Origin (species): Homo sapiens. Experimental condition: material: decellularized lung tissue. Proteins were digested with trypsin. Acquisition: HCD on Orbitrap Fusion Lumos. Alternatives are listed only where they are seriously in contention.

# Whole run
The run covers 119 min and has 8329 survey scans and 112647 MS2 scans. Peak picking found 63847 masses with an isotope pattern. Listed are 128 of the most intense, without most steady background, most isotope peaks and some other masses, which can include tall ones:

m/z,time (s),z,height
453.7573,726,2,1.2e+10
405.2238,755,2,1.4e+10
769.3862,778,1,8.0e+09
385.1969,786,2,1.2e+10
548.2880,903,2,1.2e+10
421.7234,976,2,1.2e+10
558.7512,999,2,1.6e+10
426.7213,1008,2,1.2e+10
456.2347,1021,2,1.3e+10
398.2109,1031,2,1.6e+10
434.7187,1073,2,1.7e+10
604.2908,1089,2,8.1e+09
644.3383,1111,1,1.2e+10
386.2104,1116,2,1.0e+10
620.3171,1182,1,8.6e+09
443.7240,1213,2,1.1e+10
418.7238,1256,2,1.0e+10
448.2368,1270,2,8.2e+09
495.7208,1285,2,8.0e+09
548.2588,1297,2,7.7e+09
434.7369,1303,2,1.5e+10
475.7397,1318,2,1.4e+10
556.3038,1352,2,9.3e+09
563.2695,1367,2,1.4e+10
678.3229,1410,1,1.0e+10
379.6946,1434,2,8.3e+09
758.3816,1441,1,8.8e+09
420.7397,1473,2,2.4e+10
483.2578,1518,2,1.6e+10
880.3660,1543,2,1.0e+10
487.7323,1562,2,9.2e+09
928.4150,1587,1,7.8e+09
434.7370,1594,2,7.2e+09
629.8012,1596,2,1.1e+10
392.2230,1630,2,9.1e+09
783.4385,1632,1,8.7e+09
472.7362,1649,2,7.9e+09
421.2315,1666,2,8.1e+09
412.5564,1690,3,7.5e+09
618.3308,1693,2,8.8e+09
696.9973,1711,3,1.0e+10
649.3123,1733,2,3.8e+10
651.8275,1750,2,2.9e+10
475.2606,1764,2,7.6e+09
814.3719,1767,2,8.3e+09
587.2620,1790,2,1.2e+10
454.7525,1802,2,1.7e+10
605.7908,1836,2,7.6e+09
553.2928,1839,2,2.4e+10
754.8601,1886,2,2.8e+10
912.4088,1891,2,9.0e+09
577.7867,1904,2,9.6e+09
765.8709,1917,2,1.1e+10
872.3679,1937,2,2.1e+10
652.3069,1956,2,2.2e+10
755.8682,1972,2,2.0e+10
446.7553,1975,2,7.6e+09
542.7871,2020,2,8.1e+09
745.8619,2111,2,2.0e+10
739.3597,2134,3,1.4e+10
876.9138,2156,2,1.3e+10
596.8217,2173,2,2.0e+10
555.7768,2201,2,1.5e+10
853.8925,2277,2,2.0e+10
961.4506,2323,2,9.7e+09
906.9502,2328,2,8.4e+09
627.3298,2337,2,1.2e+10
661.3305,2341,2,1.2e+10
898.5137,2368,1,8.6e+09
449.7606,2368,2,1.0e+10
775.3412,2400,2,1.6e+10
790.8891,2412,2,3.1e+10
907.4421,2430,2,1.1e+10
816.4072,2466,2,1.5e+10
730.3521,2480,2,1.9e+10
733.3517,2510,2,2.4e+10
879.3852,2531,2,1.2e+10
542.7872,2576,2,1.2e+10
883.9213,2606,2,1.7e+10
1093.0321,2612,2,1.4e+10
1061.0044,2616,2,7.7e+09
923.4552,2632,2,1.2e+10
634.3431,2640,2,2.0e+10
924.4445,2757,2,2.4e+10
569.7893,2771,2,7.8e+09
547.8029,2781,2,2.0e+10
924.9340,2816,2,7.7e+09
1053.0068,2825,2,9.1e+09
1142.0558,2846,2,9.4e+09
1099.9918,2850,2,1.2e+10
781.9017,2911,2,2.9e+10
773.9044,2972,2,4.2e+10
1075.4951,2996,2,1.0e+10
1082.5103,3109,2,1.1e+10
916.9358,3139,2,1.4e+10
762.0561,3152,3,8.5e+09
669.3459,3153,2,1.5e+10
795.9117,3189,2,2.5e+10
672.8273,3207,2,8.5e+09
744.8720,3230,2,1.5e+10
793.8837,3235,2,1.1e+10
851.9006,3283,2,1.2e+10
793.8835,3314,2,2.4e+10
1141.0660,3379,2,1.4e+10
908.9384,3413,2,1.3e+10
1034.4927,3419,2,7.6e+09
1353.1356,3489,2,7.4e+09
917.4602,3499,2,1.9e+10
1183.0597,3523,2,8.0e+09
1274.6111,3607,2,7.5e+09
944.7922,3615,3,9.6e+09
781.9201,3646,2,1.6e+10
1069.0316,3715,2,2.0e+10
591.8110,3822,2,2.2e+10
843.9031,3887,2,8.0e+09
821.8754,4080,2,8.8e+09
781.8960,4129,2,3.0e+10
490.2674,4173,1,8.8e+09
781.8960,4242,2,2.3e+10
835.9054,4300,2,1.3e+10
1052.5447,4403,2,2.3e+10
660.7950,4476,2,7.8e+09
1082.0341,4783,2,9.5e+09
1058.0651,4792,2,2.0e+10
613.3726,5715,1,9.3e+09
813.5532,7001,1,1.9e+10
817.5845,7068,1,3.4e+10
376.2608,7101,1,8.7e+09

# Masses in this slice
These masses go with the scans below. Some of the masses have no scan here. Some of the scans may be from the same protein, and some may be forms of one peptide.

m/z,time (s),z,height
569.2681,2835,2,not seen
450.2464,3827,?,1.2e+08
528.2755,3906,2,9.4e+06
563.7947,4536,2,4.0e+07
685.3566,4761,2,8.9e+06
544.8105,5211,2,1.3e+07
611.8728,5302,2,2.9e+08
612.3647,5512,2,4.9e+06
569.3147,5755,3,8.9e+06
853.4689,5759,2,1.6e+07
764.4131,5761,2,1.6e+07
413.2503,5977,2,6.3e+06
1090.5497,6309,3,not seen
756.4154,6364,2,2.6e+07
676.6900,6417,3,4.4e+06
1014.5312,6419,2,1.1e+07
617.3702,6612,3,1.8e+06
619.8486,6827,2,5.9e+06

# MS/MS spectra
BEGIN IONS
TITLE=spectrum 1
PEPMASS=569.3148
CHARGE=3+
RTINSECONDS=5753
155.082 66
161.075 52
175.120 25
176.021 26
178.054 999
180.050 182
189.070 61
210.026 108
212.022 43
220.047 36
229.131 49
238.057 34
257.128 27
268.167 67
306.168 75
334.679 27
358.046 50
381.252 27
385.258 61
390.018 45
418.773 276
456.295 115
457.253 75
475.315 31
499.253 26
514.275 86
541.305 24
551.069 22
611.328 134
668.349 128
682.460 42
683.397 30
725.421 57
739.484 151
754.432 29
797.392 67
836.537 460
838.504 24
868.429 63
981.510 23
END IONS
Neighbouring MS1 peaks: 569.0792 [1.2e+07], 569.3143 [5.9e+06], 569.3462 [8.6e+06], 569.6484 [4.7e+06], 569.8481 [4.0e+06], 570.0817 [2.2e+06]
Annotated peaks: 175.12 is y1 +R; 457.25 is y5; 229.13 is y5²⁺; 514.28 is y6 +G; 611.33 is y7 +P; 306.17 is y7²⁺; 668.35 is y8 +G; 334.68 is y8²⁺; 797.39 is y9 +E; 868.43 is y10 +A; 981.51 is y11 +L; 257.13 is b4; 499.25 is b6 +LE; 725.42 is b8 +LL; 838.50 is b9 +L
Peptide call: AGGALELLLAEGPGPAGGR
Match probability: 0.99
Protein: Meteorin (METRN, Q9UJH8)

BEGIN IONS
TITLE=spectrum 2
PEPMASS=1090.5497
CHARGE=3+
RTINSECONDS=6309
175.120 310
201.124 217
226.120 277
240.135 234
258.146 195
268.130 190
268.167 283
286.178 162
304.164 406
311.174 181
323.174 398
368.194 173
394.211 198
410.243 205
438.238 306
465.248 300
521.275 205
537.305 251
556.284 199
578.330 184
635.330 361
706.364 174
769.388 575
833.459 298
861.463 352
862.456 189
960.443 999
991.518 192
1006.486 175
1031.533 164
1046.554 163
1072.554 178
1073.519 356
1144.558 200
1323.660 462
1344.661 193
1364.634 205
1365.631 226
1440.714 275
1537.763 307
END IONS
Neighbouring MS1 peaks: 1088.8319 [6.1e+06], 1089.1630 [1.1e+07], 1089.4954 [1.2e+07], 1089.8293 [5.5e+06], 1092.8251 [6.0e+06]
Annotated peaks: 175.12 is y1 +R; 304.16 is y2 +E; 960.44 is y10; 1073.52 is y11 +L; 1144.56 is y12 +A; 1440.71 is y16; 1537.76 is y17 +P; 769.39 is y17²⁺; 258.15 is b3 +LGS; 240.14 is b3-H2O; 226.12 is int(PGA); 268.17 is int(LPG); 323.17 is int(PPGA); 368.19 is int(PGAAA); 394.21 is int(PPGAA); 465.25 is int(PPGAAA)
Peptide call: LGSVLLQMTN(+0.98)NTGAELSPPGAAALPGVSGSGDER picked at isotope +2
Match probability: 0.25
Runners-up: LGSVLLQMTNN(+0.98)TGAELSPPGAAALPGVSGSGDER picked at isotope +2 [0.25]; LGSVLLQ(+0.98)MTNNTGAELSPPGAAALPGVSGSGDER picked at isotope +2 [0.10]
Protein: EMILIN-2 (EMILIN2, Q9BXX0), if the peptide is right

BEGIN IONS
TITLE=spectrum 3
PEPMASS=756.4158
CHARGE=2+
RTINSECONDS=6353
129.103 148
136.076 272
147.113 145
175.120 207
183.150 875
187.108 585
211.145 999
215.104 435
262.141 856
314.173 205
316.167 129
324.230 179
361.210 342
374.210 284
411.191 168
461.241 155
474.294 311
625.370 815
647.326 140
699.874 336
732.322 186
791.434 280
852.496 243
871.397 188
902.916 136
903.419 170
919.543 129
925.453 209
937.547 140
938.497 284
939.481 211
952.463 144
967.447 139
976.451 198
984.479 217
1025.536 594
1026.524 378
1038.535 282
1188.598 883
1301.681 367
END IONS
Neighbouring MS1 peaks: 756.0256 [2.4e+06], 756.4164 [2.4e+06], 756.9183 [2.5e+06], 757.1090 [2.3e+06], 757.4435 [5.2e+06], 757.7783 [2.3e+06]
Annotated peaks: 147.11 is y1 +K; 262.14 is y2 +D; 361.21 is y3 +V; 474.29 is y4 +L; 791.43 is y7 +SMV; 938.50 is y8 +F; 1025.54 is y9 +S; 1188.60 is y10 +Y; 1301.68 is y11 +L; 699.87 is y12²⁺ +P; 211.15 is b2 +IP; 324.23 is b3 +L; 939.48 is b8; 1038.54 is b9 +V; 129.10 is y1-H2O; 461.24 is y8-NH3²⁺; 183.15 is a2; 187.11 is int(VD-CO); 215.10 is int(VD); 374.21 is int(PLY); 136.08 is imm Y
Peptide call: IPLYSFSMVLVDK
Match probability: 0.99
Protein: Sushi repeat-containing protein SRPX (SRPX, P78539)

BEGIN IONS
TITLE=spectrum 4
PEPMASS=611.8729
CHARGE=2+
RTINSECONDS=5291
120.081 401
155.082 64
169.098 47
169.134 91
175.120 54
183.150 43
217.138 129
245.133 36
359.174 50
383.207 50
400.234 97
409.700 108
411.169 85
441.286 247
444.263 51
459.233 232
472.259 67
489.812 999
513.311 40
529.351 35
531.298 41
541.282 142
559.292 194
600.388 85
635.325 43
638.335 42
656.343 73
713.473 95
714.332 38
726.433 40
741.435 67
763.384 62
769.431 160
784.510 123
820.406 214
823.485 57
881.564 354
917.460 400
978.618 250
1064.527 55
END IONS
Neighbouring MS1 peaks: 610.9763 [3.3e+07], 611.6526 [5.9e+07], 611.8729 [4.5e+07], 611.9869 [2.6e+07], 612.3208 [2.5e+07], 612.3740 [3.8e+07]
Annotated peaks: 175.12 is y1 +R; 529.35 is y4 +LQL; 600.39 is y5 +A; 713.47 is y6 +L; 784.51 is y7 +A; 881.56 is y8 +P; 441.29 is y8²⁺; 978.62 is y9 +P; 489.81 is y9²⁺; 245.13 is b2 +IM; 217.14 is a2; 169.10 is int(PA)
Peptide call: IMPPALALQLR
Match probability: 0.99
Protein: Sushi repeat-containing protein SRPX (SRPX, P78539)

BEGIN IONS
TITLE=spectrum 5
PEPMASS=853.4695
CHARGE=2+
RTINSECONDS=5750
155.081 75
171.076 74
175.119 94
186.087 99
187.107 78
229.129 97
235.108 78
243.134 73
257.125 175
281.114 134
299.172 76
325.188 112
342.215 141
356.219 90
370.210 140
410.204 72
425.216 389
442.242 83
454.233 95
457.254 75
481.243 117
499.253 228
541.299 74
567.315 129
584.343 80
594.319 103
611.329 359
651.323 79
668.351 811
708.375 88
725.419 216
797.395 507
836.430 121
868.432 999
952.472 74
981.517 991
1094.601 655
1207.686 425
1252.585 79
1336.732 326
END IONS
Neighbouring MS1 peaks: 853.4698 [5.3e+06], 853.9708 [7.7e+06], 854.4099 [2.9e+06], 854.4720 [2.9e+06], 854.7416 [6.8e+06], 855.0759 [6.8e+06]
The same neutral mass as scan 1, at another charge and at about the same time. Shared peaks include that scan's b8, y1, y5, y7, y8, y9, y10 and y11.
Annotated peaks: 175.12 is y1 +R; 457.25 is y5; 611.33 is y7 +PG; 668.35 is y8 +G; 797.40 is y9 +E; 868.43 is y10 +A; 981.52 is y11 +L; 1094.60 is y12 +L; 1207.69 is y13 +L; 1336.73 is y14 +E; 186.09 is b3 +AGG; 257.13 is b4 +A; 370.21 is b5 +L; 499.25 is b6 +E; 725.42 is b8 +LL; 651.32 is y8-NH3; 481.24 is b6-H2O; 229.13 is a4; 342.22 is a5; 155.08 is int(GP); 243.13 is int(LE); 299.17 is int(GGAL); 356.22 is int(LEL)
Peptide call: AGGALELLLAEGPGPAGGR
Match probability: 0.99
Protein: Meteorin (METRN, Q9UJH8)

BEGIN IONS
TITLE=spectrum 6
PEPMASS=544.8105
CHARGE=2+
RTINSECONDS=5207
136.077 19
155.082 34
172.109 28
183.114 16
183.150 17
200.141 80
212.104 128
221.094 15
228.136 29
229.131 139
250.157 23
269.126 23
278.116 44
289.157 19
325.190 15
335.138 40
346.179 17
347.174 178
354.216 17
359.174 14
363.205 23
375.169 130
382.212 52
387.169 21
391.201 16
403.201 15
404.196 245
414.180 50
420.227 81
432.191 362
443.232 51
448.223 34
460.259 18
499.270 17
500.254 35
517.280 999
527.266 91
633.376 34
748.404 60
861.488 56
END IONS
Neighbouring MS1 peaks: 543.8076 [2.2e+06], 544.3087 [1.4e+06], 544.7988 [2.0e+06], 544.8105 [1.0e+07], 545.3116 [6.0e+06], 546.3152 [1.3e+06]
Annotated peaks: 633.38 is y5; 748.40 is y6 +D; 861.49 is y7 +I; 228.14 is b2 +NL; 200.14 is a2
Peptide call: NLIDTFPLR
Match probability: 0.45
Protein: Sushi repeat-containing protein SRPX (SRPX, P78539), if the peptide is right

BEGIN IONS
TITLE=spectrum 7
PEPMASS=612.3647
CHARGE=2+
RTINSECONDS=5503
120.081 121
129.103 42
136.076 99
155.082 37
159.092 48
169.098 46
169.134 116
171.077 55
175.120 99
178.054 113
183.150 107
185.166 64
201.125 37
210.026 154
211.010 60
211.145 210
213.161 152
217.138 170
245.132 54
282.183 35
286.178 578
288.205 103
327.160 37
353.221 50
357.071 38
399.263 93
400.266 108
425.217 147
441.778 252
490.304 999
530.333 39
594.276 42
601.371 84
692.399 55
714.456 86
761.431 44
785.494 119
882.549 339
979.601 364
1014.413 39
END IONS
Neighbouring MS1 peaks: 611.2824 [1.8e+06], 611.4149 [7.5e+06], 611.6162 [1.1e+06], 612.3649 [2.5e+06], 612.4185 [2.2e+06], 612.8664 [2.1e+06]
Against scan 4, this peptide measures about 0.98 Da heavier. Recurring here: that scan's b2 and y1. Moved by the same mass: scan 4's y4 to 530.33, y5 to 601.37, y6 to 714.46, y7 to 785.49, y8 to 882.55.
Annotated peaks: 175.12 is y1 +R; 288.21 is y2 +L; 530.33 is y4 +LQ(+0.98); 601.37 is y5 +A; 714.46 is y6 +L; 785.49 is y7 +A; 882.55 is y8 +P; 441.78 is y8²⁺; 979.60 is y9 +P; 490.30 is y9²⁺; 245.13 is b2 +IM; 217.14 is a2; 169.10 is int(PA); 282.18 is int(PAL); 353.22 is int(PALA)
Peptide call: IMPPALALQ(+0.98)LR
Match probability: 0.98
Protein: Sushi repeat-containing protein SRPX (SRPX, P78539)

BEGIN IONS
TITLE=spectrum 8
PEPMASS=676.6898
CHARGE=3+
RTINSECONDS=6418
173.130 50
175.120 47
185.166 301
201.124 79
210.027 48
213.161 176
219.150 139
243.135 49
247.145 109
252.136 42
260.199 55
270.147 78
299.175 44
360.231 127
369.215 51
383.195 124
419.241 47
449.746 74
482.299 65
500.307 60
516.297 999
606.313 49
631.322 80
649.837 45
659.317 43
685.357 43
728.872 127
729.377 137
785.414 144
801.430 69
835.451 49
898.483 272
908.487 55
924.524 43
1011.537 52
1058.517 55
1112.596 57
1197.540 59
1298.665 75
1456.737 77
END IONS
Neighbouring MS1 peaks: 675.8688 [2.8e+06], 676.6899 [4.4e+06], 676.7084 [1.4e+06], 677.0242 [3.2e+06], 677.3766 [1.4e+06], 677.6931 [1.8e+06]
Annotated peaks: 175.12 is y1 +R; 419.24 is y3 +PF; 516.30 is y4 +P; 631.32 is y5 +D; 801.43 is y7 +GL; 898.48 is y8 +P; 449.75 is y8²⁺; 1058.52 is y9 +C(+57.02); 201.12 is b2 +VT; 500.31 is b5 +SVL; 270.15 is b3-H2O; 369.22 is b4-H2O; 482.30 is b5-H2O; 173.13 is a2; 243.14 is int(EL); 383.20 is int(PGLD)
Peptide call: VTSVLVELEC(+57.02)PGLDPPFR
Match probability: 0.99
Protein: Gremlin-2 (GREM2, Q9H772)
Probable co-eluting peptide: VIFVISAGETSHLDGEILK (3+, m/z 676.71): 213.16 is b2; 260.20 is y2; 360.23 is b3; 924.52 is y8; 1112.60 is y10; 1298.67 is y12; 1456.74 is y14

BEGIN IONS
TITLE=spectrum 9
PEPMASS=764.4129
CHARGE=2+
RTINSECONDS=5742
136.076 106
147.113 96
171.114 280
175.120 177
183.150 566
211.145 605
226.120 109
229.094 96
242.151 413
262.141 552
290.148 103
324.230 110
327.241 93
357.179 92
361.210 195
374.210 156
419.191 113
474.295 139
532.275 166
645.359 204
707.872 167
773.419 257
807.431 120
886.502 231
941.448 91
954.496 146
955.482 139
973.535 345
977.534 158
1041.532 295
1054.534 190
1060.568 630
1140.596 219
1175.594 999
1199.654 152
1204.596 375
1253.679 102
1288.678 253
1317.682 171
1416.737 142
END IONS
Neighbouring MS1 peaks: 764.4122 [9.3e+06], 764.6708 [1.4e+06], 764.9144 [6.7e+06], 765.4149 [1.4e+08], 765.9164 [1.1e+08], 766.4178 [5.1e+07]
Against scan 3, the neutral mass is about 15.99 Da heavier. Recurring here: scan 3's b2, b3, y1, y2, y3 and y4. Shifted by that mass: scan 3's b9 to 1054.53, y7 to 807.43, y8 to 954.50, y9 to 1041.53, y10 to 1204.60.
Annotated peaks: 147.11 is y1 +K; 262.14 is y2 +D; 361.21 is y3 +V; 474.30 is y4 +L; 807.43 is y7 +SM(+15.99)V; 954.50 is y8 +F; 1041.53 is y9 +S; 1204.60 is y10 +Y; 1317.68 is y11 +L; 707.87 is y12²⁺ +P; 211.15 is b2 +IP; 324.23 is b3 +L; 1054.53 is b9; 977.53 is y9-CH4SO; 1140.60 is y10-CH4SO; 1253.68 is y11-CH4SO; 183.15 is a2; 374.21 is int(PLY); 136.08 is imm Y
Peptide call: IPLYSFSM(+15.99)VLVDK
Match probability: 0.99
Protein: Sushi repeat-containing protein SRPX (SRPX, P78539)

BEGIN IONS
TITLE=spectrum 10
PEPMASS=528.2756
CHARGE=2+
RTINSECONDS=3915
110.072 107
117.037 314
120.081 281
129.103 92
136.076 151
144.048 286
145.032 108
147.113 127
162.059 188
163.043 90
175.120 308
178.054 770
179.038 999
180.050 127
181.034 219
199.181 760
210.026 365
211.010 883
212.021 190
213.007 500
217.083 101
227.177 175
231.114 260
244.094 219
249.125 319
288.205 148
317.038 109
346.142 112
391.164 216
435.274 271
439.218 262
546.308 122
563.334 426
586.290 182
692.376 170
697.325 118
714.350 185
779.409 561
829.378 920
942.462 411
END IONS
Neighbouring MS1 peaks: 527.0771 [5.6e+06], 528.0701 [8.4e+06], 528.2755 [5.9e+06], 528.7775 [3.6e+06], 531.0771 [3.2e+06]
Annotated peaks: 147.11 is y1 +K; 439.22 is y3 +YE; 586.29 is y4 +F; 714.35 is y5 +Q; 829.38 is y6 +D; 942.46 is y7 +L; 227.18 is b2 +LL; 129.10 is y1-H2O; 697.33 is y5-NH3; 199.18 is a2; 391.16 is int(DQF); 120.08 is imm F; 136.08 is imm Y
Peptide call: LLDQFYEK
Match probability: 0.99
Protein: Sushi repeat-containing protein SRPX (SRPX, P78539) (or a close relative)

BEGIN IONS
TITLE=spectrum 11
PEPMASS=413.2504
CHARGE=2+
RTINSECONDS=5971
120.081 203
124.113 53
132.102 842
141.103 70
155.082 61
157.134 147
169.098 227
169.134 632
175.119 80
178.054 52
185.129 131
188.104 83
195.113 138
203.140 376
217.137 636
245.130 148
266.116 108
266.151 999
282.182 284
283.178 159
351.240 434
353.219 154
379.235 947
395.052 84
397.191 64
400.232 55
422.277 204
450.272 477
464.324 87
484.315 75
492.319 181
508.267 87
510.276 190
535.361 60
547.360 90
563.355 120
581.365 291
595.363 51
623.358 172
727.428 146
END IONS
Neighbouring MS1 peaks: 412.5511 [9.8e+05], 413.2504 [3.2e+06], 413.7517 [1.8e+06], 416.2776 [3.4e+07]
Against scan 4, the neutral mass is about 397.24 Da lighter. Shared peaks include that scan's b2. Moved by the same mass: scan 4's y4 to 132.10 (y1 here), y5 to 203.14 (y2 here), y8 to 484.32 (y5 here), y9 to 581.37 (y6 here).
Annotated peaks: 132.10 is y1 +L; 203.14 is y2 +A; 484.32 is y5 +PAL; 581.37 is y6 +P; 245.13 is b2 +IM; 510.28 is b5 +PPA; 623.36 is b6 +L; 185.13 is y2-H2O; 217.14 is a2; 595.36 is a6; 266.15 is int(PPA); 282.18 is int(PAL); 353.22 is int(PALA); 379.24 is int(PPAL); 397.19 is int(MPPA); 450.27 is int(PPALA)
Peptide call: IMPPALAL
Match probability: 0.98
Protein: Sushi repeat-containing protein SRPX (SRPX, P78539)

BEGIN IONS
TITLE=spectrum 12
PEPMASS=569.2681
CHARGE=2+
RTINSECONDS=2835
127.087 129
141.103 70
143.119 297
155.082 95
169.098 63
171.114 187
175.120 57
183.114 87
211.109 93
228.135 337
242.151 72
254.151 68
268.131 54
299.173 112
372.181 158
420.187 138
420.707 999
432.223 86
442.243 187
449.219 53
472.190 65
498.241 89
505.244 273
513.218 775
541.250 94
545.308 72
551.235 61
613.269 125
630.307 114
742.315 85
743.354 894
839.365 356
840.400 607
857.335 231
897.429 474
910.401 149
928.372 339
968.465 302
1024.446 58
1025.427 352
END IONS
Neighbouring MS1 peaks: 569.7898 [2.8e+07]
Annotated peaks: 498.24 is y4; 613.27 is y5 +N(+0.98); 742.32 is y6 +E; 839.37 is y7 +P; 420.19 is y7²⁺; 910.40 is y8 +A; 1024.45 is y9 +N; 228.14 is b2 +LN; 299.17 is b3 +A; 211.11 is b2-NH3
Peptide call: LNAPEN(+0.98)GYMK
Match probability: 0.98
Protein: Sushi repeat-containing protein SRPX (SRPX, P78539)

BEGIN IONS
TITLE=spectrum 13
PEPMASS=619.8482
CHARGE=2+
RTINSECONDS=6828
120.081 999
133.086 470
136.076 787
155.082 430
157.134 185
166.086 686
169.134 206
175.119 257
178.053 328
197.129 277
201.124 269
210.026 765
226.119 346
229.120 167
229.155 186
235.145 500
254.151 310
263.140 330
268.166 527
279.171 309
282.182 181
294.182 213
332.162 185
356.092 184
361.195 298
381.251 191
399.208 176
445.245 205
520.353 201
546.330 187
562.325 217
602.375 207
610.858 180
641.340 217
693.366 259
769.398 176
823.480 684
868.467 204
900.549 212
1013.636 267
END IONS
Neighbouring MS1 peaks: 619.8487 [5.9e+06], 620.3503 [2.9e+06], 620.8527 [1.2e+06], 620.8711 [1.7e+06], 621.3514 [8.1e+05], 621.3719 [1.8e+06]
Annotated peaks: 166.09 is y1 +F; 279.17 is y2 +L; 546.33 is y5 +PVA; 263.14 is b2 +YV; 562.33 is b5 +SLV; 693.37 is b6 +M; 332.16 is b3-H2O; 445.25 is b4-H2O; 235.15 is a2; 268.17 is int(PVA); 381.25 is int(PVAL); 399.21 is int(MPVA); 120.08 is imm F; 136.08 is imm Y
Peptide call: YVSLVMPVALF
Match probability: 0.99
Protein: Sushi repeat-containing protein SRPX (SRPX, P78539)

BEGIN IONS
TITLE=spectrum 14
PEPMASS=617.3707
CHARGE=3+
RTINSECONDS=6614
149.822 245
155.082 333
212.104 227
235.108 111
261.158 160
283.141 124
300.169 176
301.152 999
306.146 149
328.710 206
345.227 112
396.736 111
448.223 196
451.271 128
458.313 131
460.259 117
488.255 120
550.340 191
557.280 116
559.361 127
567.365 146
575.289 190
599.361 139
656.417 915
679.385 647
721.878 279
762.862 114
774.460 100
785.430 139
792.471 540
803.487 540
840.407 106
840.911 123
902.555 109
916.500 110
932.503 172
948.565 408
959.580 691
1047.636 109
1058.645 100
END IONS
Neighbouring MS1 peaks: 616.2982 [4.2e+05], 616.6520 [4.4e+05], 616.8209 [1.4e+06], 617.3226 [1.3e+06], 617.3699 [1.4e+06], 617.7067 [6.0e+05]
Annotated peaks: 345.23 is y3 +IGR; 458.31 is y4 +L; 559.36 is y5 +T; 656.42 is y6 +P; 328.71 is y6²⁺; 803.49 is y7 +F; 902.56 is y8 +V; 959.58 is y9 +G; 1058.65 is y10 +V; 451.27 is b4; 550.34 is b5 +V; 679.39 is b6 +E; 792.47 is b7 +L; 396.74 is b7²⁺; 948.57 is b9 +VG; 1047.64 is b10 +V; 774.46 is b7-H2O
Peptide call: HITVVELVGVFPTLIGR
Match probability: 0.99
Protein: Sushi repeat-containing protein SRPX (SRPX, P78539)

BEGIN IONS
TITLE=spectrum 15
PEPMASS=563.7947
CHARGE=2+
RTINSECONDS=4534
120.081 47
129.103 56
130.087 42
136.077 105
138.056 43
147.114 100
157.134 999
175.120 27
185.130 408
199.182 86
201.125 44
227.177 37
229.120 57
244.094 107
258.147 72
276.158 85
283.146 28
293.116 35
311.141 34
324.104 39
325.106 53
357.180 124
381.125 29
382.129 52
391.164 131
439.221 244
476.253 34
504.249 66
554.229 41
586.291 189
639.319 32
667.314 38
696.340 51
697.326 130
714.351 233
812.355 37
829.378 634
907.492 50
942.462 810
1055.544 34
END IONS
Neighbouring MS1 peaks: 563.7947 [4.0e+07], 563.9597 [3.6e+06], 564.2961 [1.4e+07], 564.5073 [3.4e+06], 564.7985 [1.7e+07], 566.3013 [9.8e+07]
Compared with scan 10, this peptide measures about 71.04 Da heavier. The peaks in common include scan 10's y1, y3, y4, y5, y6 and y7.
Annotated peaks: 147.11 is y1 +K; 276.16 is y2 +E; 439.22 is y3 +Y; 586.29 is y4 +F; 714.35 is y5 +Q; 829.38 is y6 +D; 942.46 is y7 +L; 1055.54 is y8 +L; 185.13 is b2 +AL; 129.10 is y1-H2O; 130.09 is y1-NH3; 258.15 is y2-H2O; 696.34 is y5-H2O; 697.33 is y5-NH3; 812.36 is y6-NH3; 157.13 is a2; 199.18 is int(LL-CO); 201.13 is int(LD-CO); 227.18 is int(LL); 229.12 is int(LD); 244.09 is int(DQ); 283.15 is int(FY-CO); 293.12 is int(YE); 311.14 is int(FY); 357.18 is int(LDQ); 391.16 is int(DQF); 504.25 is int(LDQF); 554.23 is int(DQFY); 120.08 is imm F; 136.08 is imm Y
Peptide call: ALLDQFYEK
Match probability: 0.99
Protein: Sushi repeat-containing protein SRPX (SRPX, P78539)

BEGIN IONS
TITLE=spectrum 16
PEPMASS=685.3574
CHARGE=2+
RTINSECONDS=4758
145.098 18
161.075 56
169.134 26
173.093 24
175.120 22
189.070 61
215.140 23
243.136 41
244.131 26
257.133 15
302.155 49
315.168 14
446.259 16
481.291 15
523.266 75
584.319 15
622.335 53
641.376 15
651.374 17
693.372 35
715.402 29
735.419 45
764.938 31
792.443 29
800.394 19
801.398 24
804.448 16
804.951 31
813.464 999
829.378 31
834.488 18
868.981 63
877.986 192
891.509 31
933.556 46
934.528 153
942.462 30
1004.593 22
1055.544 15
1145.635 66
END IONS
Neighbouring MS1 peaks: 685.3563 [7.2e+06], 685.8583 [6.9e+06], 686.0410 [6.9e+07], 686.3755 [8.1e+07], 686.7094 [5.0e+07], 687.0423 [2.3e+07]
Relative to scan 15, the neutral mass is about 243.13 Da heavier. The peaks in common include scan 15's y6, y7 and y8.
Annotated peaks: 829.38 is y6; 942.46 is y7 +L; 1055.54 is y8 +L; 173.09 is b2 +TA; 244.13 is b3 +A; 315.17 is b4 +A; 145.10 is a2
Peptide call: TAAALLDQFYEK
Match probability: 0.90
Protein: Sushi repeat-containing protein SRPX (SRPX, P78539)

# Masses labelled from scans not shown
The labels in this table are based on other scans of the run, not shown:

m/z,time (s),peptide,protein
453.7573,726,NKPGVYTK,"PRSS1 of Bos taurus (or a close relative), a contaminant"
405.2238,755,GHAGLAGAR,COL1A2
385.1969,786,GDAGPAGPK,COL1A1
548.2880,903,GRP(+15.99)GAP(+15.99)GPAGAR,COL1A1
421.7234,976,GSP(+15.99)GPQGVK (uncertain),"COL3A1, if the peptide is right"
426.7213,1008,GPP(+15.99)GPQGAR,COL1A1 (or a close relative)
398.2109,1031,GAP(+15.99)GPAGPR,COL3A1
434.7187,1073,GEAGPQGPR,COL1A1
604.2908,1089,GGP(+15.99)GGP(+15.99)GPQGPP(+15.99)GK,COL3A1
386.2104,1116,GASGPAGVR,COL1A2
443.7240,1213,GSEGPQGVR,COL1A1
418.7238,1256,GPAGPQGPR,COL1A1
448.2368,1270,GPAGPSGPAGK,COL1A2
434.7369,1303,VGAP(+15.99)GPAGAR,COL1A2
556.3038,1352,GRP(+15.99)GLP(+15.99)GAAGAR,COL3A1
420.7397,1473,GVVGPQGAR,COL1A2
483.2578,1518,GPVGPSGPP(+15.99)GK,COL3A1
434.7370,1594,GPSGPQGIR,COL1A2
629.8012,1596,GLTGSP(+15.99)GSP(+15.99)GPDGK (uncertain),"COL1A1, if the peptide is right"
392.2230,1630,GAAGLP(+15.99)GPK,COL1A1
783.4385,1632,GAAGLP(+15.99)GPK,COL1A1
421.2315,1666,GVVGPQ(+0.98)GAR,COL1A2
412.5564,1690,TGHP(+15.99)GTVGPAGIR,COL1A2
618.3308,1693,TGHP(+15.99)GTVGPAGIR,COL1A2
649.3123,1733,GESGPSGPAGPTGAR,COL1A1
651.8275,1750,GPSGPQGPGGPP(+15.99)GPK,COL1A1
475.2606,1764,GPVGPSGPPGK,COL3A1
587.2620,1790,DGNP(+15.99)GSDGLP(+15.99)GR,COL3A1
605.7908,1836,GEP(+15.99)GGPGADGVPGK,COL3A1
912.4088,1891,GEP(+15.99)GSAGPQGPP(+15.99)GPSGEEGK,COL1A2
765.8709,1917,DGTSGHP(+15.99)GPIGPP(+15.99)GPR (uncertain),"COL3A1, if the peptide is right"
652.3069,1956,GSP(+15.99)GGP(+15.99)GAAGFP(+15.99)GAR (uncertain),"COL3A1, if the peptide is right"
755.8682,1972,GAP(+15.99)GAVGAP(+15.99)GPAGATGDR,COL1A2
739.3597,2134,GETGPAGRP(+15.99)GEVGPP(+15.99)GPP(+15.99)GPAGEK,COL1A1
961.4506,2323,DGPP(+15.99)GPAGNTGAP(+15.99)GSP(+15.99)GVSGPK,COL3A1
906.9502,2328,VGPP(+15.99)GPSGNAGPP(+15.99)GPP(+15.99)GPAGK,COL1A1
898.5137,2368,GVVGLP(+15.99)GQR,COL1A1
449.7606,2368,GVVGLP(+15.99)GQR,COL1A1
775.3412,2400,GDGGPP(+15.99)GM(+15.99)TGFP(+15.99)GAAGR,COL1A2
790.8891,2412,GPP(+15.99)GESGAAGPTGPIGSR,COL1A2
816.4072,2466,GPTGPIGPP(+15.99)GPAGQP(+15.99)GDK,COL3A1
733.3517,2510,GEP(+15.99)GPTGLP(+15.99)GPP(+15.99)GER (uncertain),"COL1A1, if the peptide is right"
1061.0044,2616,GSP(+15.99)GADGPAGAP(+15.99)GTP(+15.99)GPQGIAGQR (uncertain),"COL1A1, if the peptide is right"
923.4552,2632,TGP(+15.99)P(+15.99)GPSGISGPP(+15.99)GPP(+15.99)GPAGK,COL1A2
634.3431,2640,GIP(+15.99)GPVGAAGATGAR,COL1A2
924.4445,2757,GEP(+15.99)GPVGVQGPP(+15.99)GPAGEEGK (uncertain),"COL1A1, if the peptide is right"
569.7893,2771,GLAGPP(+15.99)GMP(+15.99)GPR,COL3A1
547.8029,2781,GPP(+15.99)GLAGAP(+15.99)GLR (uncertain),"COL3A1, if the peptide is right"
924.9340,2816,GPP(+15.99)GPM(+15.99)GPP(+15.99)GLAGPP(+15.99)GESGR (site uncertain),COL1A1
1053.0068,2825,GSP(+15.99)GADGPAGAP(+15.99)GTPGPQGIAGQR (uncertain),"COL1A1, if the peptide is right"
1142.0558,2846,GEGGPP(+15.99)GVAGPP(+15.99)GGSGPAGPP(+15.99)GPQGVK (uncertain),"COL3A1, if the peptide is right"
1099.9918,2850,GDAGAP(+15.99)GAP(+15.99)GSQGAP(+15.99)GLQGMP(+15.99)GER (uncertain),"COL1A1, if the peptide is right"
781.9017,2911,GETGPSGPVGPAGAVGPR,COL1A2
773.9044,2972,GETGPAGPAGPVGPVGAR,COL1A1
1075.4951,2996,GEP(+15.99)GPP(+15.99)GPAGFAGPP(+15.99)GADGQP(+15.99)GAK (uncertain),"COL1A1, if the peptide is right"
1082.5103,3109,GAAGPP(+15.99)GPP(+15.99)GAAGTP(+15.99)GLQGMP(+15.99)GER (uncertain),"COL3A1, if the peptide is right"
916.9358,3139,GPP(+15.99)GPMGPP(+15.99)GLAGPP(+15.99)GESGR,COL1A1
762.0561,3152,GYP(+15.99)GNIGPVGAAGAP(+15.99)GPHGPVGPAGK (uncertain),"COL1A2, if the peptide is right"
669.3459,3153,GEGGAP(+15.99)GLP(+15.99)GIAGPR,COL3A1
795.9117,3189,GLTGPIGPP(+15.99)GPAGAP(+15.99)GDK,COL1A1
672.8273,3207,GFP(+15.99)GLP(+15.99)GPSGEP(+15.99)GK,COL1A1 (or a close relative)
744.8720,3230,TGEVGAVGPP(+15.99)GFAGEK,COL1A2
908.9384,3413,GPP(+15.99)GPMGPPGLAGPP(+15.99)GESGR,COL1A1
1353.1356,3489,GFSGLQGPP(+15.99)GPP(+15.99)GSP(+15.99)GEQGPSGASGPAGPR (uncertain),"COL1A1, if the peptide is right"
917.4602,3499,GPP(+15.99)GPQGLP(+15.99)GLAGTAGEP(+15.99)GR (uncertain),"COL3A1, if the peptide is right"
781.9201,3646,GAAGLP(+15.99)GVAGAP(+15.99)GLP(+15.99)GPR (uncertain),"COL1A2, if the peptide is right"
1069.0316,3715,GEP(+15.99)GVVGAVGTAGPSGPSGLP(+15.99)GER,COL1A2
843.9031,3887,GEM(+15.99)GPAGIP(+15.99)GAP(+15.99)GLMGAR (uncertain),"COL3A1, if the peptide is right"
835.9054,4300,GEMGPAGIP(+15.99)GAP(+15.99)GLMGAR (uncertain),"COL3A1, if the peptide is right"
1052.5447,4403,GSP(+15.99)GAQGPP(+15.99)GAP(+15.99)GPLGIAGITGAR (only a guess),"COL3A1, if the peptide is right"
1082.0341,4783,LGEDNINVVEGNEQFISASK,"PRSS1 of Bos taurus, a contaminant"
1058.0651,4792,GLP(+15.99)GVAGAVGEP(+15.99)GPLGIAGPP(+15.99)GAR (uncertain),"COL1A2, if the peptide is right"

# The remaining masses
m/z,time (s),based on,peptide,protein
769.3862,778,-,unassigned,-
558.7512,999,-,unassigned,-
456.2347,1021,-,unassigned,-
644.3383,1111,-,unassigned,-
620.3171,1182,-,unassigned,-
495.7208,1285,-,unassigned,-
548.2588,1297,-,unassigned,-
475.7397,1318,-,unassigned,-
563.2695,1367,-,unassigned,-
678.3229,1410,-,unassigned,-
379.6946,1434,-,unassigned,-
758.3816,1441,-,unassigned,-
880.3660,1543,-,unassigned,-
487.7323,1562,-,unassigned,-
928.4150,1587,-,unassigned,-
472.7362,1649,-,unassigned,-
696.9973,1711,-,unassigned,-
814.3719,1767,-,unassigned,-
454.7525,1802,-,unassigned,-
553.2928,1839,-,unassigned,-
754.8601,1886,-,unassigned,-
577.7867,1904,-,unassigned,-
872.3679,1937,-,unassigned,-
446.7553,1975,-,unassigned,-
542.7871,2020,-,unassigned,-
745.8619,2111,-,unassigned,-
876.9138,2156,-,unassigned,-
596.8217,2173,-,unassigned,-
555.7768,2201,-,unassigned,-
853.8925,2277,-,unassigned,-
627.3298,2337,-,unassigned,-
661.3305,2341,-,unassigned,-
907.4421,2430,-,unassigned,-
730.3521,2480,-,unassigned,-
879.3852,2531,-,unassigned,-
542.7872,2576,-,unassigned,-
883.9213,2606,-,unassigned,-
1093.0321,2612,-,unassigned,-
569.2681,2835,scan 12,LNAPEN(+0.98)GYMK,SRPX
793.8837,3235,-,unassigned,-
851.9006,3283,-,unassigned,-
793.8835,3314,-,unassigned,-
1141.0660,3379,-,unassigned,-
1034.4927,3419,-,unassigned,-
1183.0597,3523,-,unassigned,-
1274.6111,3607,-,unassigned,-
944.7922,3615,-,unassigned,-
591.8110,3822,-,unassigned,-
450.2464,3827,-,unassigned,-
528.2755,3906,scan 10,LLDQFYEK,SRPX (or a close relative)
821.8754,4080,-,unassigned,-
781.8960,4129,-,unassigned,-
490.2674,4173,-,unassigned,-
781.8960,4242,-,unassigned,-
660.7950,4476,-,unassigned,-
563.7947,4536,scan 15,ALLDQFYEK,SRPX
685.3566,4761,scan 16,TAAALLDQFYEK,SRPX
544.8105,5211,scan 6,NLIDTFPLR (only a guess),"SRPX, if the peptide is right"
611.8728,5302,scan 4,IMPPALALQLR,SRPX
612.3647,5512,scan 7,IMPPALALQ(+0.98)LR,SRPX
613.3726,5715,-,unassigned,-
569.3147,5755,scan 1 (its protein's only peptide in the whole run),AGGALELLLAEGPGPAGGR,METRN (rests on one peptide)
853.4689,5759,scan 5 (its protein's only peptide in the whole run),AGGALELLLAEGPGPAGGR,METRN (rests on one peptide)
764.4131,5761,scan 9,IPLYSFSM(+15.99)VLVDK,SRPX
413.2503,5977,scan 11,IMPPALAL,SRPX
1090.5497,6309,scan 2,LGSVLLQMTN(+0.98)NTGAELSPPGAAALPGVSGSGDER picked at isotope +2 (only a guess),"EMILIN2, if the peptide is right"
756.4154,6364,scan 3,IPLYSFSMVLVDK,SRPX
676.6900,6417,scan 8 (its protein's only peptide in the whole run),VTSVLVELEC(+57.02)PGLDPPFR,GREM2 (rests on one peptide)
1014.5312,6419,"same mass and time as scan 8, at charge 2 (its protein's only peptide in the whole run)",VTSVLVELEC(+57.02)PGLDPPFR,GREM2 (rests on one peptide)
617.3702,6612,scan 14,HITVVELVGVFPTLIGR,SRPX
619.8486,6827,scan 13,YVSLVMPVALF,SRPX
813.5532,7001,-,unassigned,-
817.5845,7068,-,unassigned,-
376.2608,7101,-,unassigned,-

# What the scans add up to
- Scans 3, 4, 7, 9, 10, 11, 12, 13, 14, 15 and 16: 9 peptides of Sushi repeat-containing protein SRPX (SRPX, P78539). These scans cover residues 265-274, 328-339, 373-389, 394-404, 409-421 and 429-439 of its 464 residues. 1 of the peptides could also come from a close relative. Scan 6 may belong here too.